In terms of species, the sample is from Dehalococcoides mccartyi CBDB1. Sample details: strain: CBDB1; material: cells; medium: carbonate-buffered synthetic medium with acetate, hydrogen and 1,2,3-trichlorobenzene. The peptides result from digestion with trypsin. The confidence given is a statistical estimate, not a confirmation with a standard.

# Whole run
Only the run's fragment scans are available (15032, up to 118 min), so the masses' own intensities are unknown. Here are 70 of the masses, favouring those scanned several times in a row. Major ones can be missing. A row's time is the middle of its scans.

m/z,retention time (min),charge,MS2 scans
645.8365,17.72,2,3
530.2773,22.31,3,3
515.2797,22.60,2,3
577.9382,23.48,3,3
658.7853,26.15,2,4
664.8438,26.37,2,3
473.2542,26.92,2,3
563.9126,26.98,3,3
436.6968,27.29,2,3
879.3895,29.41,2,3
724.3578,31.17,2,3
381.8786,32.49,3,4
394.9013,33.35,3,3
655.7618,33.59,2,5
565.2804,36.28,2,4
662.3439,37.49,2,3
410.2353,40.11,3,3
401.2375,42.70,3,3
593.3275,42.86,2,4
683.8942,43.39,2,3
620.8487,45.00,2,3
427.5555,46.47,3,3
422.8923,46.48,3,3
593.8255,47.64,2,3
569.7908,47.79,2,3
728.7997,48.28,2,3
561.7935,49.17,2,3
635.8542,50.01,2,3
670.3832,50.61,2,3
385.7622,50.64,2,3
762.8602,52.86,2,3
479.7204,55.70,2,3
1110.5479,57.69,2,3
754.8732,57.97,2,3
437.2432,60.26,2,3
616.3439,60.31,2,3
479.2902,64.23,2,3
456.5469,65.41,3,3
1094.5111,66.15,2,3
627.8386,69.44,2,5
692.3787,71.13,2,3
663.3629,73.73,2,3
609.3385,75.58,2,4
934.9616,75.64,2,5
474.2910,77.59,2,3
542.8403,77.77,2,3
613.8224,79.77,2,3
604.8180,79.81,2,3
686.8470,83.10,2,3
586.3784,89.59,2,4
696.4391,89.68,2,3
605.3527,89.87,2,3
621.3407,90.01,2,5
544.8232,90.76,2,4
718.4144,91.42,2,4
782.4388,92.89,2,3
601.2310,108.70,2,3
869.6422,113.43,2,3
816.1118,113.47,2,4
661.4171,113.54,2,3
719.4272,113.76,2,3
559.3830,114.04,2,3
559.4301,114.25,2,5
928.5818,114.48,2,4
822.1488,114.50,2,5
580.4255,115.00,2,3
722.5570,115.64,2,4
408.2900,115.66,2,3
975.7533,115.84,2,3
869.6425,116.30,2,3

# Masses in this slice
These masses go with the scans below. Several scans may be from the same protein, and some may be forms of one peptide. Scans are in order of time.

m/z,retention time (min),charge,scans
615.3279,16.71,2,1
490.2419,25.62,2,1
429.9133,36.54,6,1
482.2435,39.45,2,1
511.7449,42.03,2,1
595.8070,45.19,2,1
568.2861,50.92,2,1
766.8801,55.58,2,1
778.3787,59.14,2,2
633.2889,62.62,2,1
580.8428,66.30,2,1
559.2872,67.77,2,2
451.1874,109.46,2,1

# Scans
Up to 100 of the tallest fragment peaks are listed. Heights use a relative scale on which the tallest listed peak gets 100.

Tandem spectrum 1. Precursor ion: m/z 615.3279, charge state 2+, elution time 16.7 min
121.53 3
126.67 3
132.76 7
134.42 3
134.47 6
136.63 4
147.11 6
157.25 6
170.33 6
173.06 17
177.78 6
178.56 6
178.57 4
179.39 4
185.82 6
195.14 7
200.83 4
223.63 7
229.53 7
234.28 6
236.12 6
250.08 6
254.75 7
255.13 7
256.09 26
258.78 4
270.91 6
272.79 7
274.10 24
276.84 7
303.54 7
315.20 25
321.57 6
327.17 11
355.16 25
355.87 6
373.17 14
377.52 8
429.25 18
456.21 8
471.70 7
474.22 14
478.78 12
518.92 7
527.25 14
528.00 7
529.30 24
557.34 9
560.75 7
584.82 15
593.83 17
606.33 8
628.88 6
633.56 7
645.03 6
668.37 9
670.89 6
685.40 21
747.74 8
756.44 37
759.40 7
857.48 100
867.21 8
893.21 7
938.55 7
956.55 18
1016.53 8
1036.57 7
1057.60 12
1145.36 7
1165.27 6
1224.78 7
Matched peaks:
y1	147.11
b1	173.06
b2-H2O	256.09
b2	274.10
y3	315.20
b3-H2O	355.16
b3	373.17
y8++	429.25
b4-H2O	456.21
b4	474.22
y9++	478.78
b5-H2O	527.25
y10++	529.30
y5	557.34
precursor-H2O++	606.33
y6-NH3	668.37
y6	685.40
y7	756.44
y8	857.48
y9-H2O	938.55
y9	956.55
y10	1057.60
Putative peptide: (carb)-ETVTAQNKPAK
Estimated probability: 0.90
Other candidates: none found

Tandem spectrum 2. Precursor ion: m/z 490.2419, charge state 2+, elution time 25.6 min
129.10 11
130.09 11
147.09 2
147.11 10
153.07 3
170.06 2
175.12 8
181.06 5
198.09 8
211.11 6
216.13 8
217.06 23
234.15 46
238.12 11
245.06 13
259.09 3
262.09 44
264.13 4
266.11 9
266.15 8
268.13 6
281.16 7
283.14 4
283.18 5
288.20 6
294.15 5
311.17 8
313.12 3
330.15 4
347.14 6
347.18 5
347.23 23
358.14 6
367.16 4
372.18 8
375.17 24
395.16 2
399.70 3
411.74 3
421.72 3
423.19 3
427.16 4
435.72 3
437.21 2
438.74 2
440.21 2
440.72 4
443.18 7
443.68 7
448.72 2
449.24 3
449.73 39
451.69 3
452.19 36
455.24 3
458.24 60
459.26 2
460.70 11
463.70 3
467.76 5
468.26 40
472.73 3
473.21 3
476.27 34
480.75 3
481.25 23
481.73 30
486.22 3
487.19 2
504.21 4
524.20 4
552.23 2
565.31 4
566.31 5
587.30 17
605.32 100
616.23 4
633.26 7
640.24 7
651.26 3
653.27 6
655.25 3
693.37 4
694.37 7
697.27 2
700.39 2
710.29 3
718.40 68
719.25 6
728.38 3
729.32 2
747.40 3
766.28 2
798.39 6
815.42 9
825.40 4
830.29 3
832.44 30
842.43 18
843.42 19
Matched peaks:
y1-H2O	129.10
y1-NH3	130.09
y1	147.11
b2-CH4SO	198.09
y2-H2O	216.13
y2	234.15
b2-NH3	245.06
internal EE	259.09
b2	262.09
b3-CH4SO	311.17
a3	347.18
y3	347.23
b3-NH3	358.14
internal IEE	372.18
b3	375.17
b4-CH4SO	440.21
precursor-CH4SO++	458.24
y4	476.27
precursor-NH3++	481.73
internal NIEE	486.22
b4-NH3	487.19
b4	504.21
y5-H2O	587.30
y5	605.32
b5-NH3	616.23
b5	633.26
y6-H2O	700.39
y6	718.40
b6-NH3	729.32
y7-NH3	815.42
y7	832.44
Putative peptide: M(ox)NIEEISK
Estimated probability: 0.99
Other candidates: none found

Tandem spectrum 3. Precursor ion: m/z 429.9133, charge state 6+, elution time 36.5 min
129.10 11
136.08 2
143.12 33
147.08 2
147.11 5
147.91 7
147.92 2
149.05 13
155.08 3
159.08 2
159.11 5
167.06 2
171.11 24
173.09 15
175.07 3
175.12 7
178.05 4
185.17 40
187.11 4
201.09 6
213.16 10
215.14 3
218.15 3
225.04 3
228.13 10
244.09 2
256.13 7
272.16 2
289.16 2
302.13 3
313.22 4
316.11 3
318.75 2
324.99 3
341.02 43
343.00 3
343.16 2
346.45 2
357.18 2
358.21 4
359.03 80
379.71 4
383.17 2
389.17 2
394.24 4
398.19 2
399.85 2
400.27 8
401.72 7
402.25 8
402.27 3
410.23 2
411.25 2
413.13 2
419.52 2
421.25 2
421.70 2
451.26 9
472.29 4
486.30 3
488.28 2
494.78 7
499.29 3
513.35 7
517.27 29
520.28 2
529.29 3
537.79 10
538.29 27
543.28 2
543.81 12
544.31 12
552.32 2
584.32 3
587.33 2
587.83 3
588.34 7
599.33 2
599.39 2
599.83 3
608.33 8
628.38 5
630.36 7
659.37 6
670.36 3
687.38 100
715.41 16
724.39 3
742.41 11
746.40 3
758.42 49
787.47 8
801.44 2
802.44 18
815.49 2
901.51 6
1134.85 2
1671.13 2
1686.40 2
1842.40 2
Matched peaks: -
Putative peptide: unassigned

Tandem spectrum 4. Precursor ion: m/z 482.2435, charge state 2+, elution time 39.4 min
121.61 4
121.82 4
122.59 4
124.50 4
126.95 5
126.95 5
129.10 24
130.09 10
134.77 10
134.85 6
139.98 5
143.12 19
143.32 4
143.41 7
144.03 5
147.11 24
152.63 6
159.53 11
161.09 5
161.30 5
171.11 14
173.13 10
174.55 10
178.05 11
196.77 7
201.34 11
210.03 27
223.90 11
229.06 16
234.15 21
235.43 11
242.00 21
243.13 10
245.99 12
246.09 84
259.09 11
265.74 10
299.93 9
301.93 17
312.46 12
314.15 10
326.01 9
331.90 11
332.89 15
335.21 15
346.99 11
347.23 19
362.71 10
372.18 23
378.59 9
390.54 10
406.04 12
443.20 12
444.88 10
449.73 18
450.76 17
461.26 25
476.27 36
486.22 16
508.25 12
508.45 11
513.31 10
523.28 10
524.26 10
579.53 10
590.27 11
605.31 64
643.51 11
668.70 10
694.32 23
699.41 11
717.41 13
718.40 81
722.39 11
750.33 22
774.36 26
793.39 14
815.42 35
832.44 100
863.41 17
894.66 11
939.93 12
Against scan 2, the neutral mass is about 16.00 Da lighter. Shared peaks include scan 2's y1, y2, y3, y4, y5, y6 and y7. Moved by the same mass: scan 2's b2 to 246.09.
Matched peaks:
y1-H2O	129.10
y1-NH3	130.09
y1	147.11
b2-NH3	229.06
y2	234.15
b2	246.09
y3	347.23
internal IEE	372.18
y4	476.27
internal NIEE	486.22
y5	605.31
y6	718.40
y7-NH3	815.42
y7	832.44
Putative peptide: MNIEEISK
Estimated probability: 0.99
Other candidates: none found

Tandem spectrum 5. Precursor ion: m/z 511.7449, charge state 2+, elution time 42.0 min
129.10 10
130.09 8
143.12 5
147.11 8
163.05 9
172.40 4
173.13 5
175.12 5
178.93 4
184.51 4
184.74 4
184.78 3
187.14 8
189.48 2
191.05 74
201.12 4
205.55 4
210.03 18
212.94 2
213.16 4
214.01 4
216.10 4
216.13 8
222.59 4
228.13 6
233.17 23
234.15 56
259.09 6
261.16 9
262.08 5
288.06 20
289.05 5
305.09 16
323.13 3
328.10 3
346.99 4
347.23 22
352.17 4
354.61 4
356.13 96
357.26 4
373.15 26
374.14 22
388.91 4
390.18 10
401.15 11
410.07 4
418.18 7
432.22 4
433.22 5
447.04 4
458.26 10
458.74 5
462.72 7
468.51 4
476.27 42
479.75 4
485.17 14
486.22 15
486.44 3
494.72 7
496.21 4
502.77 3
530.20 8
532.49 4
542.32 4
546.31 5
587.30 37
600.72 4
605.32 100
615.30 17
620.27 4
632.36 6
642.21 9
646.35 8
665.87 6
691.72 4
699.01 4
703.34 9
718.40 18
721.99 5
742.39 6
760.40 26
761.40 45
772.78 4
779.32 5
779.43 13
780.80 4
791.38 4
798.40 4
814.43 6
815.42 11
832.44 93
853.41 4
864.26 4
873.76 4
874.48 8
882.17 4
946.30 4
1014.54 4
Relative to scan 2, the neutral mass is about 43.01 Da heavier. The peaks in common include scan 2's y1, y2, y3, y4, y5, y6 and y7. Moved by the same mass: that scan's b2 to 305.09, b3 to 418.18.
Matched peaks:
y1-H2O	129.10
y1-NH3	130.09
y1	147.11
a1	163.05
internal IS-CO	173.13
b1	191.05
internal IS	201.12
y2-H2O	216.13
internal NI	228.13
y2	234.15
internal EE	259.09
b2-NH3	288.06
b2	305.09
y3	347.23
a3	390.18
b3-NH3	401.15
b3	418.18
y4-H2O	458.26
y4	476.27
precursor-CH4SO++	479.75
internal NIEE	486.22
b4-NH3	530.20
y5-H2O	587.30
y5	605.32
y6	718.40
y7-H2O	814.43
y7-NH3	815.42
y7	832.44
Putative peptide: (carb)-M(ox)NIEEISK
Estimated probability: 0.90
Other candidates: none found

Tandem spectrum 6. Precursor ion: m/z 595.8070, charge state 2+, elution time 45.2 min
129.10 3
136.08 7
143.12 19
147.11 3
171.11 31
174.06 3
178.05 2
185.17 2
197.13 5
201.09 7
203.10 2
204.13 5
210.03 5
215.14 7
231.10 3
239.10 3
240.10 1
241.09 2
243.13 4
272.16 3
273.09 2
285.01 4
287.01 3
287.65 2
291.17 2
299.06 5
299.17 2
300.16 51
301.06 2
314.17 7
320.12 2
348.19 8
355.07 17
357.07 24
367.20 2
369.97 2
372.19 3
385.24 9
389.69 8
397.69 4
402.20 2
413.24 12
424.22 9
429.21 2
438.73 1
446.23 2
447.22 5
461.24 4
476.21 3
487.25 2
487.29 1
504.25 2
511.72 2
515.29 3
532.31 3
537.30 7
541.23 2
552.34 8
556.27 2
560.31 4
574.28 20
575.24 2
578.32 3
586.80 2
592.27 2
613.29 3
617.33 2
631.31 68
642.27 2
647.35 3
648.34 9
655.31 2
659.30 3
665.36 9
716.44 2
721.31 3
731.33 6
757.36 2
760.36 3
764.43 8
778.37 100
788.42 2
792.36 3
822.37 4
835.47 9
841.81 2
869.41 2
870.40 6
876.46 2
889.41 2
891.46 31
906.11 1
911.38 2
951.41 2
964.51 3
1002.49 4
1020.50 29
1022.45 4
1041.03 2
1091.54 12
Matched peaks:
y1-H2O	129.10
a2	143.12
y1	147.11
b2	171.11
internal AE	201.09
y2	204.13
internal EI-CO	215.14
internal EI	243.13
a3	272.16
y6++	287.65
y3	291.17
b3	300.16
internal AEI	314.17
y4	348.19
a4	385.24
y8++	389.69
b4	413.24
y9++	446.23
internal EIFG	447.22
internal AEIF	461.24
a5	532.31
y6-H2O	556.27
b5	560.31
y6	574.28
precursor-H2O++	586.80
y7-H2O	613.29
b6	617.33
y7	631.31
y8-H2O	760.36
y8	778.37
y9	891.46
y10-H2O	1002.49
y10	1020.50
y11	1091.54
Putative peptide: VAEIFGPEGSGK
Estimated probability: 0.99
Other candidates: none found

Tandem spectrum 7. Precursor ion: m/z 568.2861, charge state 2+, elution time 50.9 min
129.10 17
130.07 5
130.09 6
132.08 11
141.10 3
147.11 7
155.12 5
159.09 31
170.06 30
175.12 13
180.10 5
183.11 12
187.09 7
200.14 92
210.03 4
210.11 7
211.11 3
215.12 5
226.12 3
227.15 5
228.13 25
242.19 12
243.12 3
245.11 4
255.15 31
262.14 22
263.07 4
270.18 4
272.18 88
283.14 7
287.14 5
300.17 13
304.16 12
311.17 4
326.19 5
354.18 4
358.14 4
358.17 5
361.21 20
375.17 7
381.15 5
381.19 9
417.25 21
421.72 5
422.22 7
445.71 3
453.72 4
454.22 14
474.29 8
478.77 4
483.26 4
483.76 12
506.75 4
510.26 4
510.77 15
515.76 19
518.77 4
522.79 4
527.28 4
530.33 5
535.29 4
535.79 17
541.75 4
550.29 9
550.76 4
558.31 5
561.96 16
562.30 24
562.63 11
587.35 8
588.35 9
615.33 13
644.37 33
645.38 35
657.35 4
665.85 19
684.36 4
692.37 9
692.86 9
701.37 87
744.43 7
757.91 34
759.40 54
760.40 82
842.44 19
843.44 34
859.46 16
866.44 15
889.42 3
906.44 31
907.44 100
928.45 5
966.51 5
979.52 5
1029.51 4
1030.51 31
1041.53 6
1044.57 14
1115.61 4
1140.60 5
Matched peaks:
y1	175.12
a2	200.14
b2-NH3	211.11
b2	228.13
y2-NH3	287.14
y2	304.16
b3-CH4SO	311.17
b3-NH3	358.14
b3	375.17
y3	417.25
y8-CH4SO++	421.72
y8-CH4SO++ isotope	422.22
y8++	453.72
y8++ isotope	454.22
y9++	510.26
y9++ isotope	510.77
y4	530.33
precursor-CH4SO++	535.29
precursor-CH4SO++ isotope	535.79
y5	587.35
y5 isotope	588.35
y6	644.37
y6 isotope	645.38
y7	759.40
y7 isotope	760.40
y8-CH4SO	842.44
y8-CH4SO isotope	843.44
y8	906.44
y8 isotope	907.44
Putative peptide: NLM(ox)DGGILER via the M+2 peak
Estimated probability: 0.99
Other candidates: none found

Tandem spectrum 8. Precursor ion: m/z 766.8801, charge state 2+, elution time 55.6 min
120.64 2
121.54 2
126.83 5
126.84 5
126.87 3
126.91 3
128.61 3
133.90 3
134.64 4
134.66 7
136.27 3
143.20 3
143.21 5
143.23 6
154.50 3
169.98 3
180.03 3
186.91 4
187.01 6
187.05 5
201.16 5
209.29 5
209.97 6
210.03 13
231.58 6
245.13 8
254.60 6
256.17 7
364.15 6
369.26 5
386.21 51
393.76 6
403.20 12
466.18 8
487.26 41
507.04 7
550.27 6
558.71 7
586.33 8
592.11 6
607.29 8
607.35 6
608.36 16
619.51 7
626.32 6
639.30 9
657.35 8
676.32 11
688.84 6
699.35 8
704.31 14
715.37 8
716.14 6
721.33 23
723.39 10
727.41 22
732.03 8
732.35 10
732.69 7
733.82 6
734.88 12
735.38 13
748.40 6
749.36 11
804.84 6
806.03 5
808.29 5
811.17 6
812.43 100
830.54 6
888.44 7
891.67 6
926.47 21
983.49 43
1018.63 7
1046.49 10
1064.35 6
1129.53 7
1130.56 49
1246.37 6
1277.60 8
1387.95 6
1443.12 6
Matched peaks:
b3	256.17
y4	386.21
b4	403.20
internal M(ox)FGN	466.18
y5	487.26
b5	550.27
y6	586.33
b6	607.29
y12++	639.30
y13++	688.84
b7-NH3	704.31
y7	715.37
b7	721.33
precursor-CH4SO++	734.88
precursor-CH4SO++ isotope	735.38
y8	812.43
y9	926.47
y10	983.49
b10	1046.49
b11-H2O	1129.53
y11	1130.56
y12	1277.60
Putative peptide: VGVM(ox)FGNPEVTPGGR
Estimated probability: 0.99
Other candidates: none found

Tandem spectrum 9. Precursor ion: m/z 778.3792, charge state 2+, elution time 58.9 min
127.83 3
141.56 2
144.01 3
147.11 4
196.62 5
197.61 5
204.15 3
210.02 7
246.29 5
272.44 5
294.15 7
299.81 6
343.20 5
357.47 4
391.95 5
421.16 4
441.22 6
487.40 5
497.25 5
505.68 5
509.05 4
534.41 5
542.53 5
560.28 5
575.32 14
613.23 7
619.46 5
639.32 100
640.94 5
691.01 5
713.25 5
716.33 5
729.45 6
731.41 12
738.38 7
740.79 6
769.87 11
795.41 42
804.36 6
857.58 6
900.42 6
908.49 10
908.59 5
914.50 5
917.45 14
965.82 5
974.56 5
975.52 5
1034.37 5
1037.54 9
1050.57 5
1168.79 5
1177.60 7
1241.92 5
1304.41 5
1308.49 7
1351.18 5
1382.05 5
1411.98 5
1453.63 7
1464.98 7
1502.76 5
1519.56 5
Matched peaks:
y1	147.11
y2	294.15
y3	441.22
y5-CH4SO	575.32
y5	639.32
y7-CH4SO	731.41
y6	738.38
precursor-NH3++	769.87
y7	795.41
b9-NH3	900.42
y8	908.49
b9	917.45
y9	1037.54
y11-CH4SO	1177.60
Putative peptide: LSNGM(ox)EIGVPTFM(ox)K
Estimated probability: 0.99
Other candidates: none found

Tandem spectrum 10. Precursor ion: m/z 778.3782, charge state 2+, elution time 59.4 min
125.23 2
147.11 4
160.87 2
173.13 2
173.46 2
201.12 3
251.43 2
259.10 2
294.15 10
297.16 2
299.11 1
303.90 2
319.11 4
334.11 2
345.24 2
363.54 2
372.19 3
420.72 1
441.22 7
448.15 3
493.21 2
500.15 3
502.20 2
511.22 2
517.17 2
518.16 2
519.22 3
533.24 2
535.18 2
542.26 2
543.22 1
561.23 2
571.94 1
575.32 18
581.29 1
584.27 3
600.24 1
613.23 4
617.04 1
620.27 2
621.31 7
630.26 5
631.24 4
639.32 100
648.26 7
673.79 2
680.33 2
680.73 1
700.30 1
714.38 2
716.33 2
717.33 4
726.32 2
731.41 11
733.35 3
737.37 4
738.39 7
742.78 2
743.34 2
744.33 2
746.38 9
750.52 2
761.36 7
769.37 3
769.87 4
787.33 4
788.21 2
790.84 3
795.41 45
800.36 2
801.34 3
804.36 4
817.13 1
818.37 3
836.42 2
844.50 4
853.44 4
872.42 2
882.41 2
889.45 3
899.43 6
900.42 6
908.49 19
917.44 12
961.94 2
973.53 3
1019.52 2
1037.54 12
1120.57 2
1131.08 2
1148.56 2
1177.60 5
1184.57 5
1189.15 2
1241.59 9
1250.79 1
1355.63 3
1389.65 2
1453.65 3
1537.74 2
Same precursor as scan 9. Recurring here: scan 9's y1, y2, y3, y5, y6, y7, y8 and y9.
Matched peaks:
y1	147.11
a2	173.13
b2	201.12
internal SNG	259.10
y2	294.15
b3-H2O	297.16
internal NGM(ox)	319.11
internal GM(ox)E	334.11
b4	372.19
y3	441.22
internal NGM(ox)E	448.15
internal PTFM(ox)	493.21
b5-NH3	502.20
b5	519.22
y4	542.26
y5-CH4SO	575.32
y10-NH3++	584.27
a6	620.27
b6-H2O	630.26
b6-NH3	631.24
y5	639.32
b6	648.26
y7-CH4SO	731.41
a7	733.35
y6	738.39
b7-H2O	743.34
b7-NH3	744.33
precursor-CH4SO++	746.38
b7	761.36
precursor-H2O++	769.37
precursor-NH3++	769.87
y7	795.41
b8-H2O	800.36
b8-NH3	801.34
b8	818.37
y8-CH4SO	844.50
b9-CH4SO	853.44
a9	889.45
b9-H2O	899.43
b9-NH3	900.42
y8	908.49
b9	917.44
y9-CH4SO	973.53
y9-H2O	1019.52
y9	1037.54
y10-CH4SO	1120.57
y11-CH4SO	1177.60
y10	1184.57
y11	1241.59
y12	1355.63
Putative peptide: LSNGM(ox)EIGVPTFM(ox)K
Estimated probability: 0.99
Other candidates: none found

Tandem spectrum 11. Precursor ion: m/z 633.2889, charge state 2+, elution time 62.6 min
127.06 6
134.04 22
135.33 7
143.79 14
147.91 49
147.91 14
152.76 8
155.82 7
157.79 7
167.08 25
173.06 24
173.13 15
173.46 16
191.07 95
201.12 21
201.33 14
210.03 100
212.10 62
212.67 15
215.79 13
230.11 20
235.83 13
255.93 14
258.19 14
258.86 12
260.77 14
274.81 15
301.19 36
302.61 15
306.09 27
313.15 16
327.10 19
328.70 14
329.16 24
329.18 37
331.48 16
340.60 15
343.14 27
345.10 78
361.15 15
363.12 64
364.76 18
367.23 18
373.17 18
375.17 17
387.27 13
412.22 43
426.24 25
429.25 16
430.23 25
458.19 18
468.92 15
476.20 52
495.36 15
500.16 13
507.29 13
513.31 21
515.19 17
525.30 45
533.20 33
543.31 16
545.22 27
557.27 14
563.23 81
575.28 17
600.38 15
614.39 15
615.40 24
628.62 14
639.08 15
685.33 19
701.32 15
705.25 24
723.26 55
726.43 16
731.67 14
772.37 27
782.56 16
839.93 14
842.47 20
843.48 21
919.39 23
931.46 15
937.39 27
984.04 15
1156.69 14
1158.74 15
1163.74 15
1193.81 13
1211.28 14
Matched peaks:
y1	134.04
y2-H2O	173.06
internal VT-CO	173.13
y2	191.07
internal VT	201.12
b3-H2O	212.10
b3	230.11
a4	301.19
y3	306.09
b4	329.18
internal LC(cam)S-H2O	343.14
y4-H2O	345.10
internal LC(cam)S	361.15
y4	363.12
internal SIGD	373.17
internal TLC(cam)	375.17
b5-H2O	412.22
b5	430.23
y5-H2O	458.19
y5	476.20
b6-H2O	525.30
b6	543.31
y6-H2O	545.22
y6	563.23
b7-H2O	685.33
y7-H2O	705.25
y7	723.26
b8-H2O	772.37
y9-H2O	919.39
y9	937.39
Putative peptide: ASAVTLC(cam)SIGDGD
Estimated probability: 0.99
Other candidates: none found

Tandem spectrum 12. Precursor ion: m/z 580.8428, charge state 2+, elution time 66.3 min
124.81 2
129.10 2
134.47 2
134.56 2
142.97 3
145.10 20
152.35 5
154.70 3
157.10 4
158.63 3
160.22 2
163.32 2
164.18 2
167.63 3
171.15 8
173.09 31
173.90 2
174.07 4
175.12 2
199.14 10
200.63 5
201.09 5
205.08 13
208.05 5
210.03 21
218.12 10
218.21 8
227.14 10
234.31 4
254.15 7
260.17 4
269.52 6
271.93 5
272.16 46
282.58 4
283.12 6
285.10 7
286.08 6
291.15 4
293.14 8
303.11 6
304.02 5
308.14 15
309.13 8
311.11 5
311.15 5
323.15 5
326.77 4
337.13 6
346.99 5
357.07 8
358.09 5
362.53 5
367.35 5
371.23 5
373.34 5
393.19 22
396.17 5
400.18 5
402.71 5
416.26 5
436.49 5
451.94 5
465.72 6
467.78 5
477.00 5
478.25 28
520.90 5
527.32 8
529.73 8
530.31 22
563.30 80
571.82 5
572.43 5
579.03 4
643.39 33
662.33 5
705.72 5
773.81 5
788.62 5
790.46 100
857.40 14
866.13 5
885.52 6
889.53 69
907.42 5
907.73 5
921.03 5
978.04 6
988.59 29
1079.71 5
Matched peaks:
a2	145.10
b2	173.09
y1	175.12
b3-H2O	254.15
b3	272.16
b4	371.23
y3	416.26
y4	530.31
y5	643.39
y6	790.46
y7	889.53
y8	988.59
Putative peptide: TAVVFINQLR
Estimated probability: 0.99
Other candidates: none found

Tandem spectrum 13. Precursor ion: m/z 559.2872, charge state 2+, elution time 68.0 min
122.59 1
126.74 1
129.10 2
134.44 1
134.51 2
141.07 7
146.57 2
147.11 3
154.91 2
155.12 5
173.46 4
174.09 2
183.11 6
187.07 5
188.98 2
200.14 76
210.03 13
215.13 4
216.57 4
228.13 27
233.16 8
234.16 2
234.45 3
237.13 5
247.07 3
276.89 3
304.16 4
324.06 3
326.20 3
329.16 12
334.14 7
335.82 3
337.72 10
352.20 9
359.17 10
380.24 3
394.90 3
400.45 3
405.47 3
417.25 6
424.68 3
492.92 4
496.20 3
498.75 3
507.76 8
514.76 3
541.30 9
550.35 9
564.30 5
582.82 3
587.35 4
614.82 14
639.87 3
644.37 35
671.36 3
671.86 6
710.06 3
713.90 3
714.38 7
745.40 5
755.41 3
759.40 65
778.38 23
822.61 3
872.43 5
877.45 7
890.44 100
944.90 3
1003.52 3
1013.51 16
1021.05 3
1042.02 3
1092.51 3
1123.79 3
Matched peaks:
a2	200.14
b2	228.13
internal MD	247.07
y2	304.16
b3	359.17
y3	417.25
y5	587.35
y6	644.37
y7	759.40
y8-H2O	872.43
y8	890.44
y9	1003.52
Putative peptide: NLMDGGILER
Estimated probability: 0.99
Other candidates: none found

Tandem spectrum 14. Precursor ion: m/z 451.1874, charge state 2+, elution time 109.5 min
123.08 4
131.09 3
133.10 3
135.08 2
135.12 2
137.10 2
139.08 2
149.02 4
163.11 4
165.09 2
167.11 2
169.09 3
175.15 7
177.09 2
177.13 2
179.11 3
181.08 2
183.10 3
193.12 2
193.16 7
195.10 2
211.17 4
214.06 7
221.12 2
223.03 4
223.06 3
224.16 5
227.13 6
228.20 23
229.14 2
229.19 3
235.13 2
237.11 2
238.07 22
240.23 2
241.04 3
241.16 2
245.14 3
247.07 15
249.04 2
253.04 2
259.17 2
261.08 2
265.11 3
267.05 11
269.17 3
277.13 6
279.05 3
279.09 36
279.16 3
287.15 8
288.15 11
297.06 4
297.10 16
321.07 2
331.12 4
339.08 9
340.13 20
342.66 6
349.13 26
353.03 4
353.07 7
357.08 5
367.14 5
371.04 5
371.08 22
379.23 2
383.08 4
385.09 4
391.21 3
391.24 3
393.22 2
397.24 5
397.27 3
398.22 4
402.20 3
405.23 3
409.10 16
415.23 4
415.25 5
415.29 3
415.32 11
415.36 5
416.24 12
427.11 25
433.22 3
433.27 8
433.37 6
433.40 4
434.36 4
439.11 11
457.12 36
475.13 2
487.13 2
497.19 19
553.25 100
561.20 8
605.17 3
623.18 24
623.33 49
Matched peaks: -
Putative peptide: no reliable match

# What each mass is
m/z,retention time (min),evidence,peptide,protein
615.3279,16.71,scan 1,(carb)-ETVTAQNKPAK,efp
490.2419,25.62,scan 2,M(ox)NIEEISK,efp
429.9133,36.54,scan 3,unlabelled,-
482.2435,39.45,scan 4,MNIEEISK,efp
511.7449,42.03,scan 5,(carb)-M(ox)NIEEISK,efp
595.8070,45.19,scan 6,VAEIFGPEGSGK,recA
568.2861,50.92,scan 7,NLM(ox)DGGILER via the M+2 peak,efp
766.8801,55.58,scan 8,VGVM(ox)FGNPEVTPGGR,recA
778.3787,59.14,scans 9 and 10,LSNGM(ox)EIGVPTFM(ox)K,efp
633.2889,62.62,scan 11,ASAVTLC(cam)SIGDGD,recA
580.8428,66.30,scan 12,TAVVFINQLR,recA
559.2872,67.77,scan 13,NLMDGGILER,efp
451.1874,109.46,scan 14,unlabelled,-

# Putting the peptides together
- Scans 1, 2, 4, 5, 7, 9, 10 and 13: 4 peptides of Elongation factor P (efp, A0A916P4W4). These scans cover residues 1-8, 42-51 and 142-166 of its 188 residues.
- Scans 6, 8, 11 and 12: 4 peptides of Protein RecA (recA, A0A916KNE6). These scans cover residues 61-72, 187-196, 199-213 and 325-337 of its 337 residues.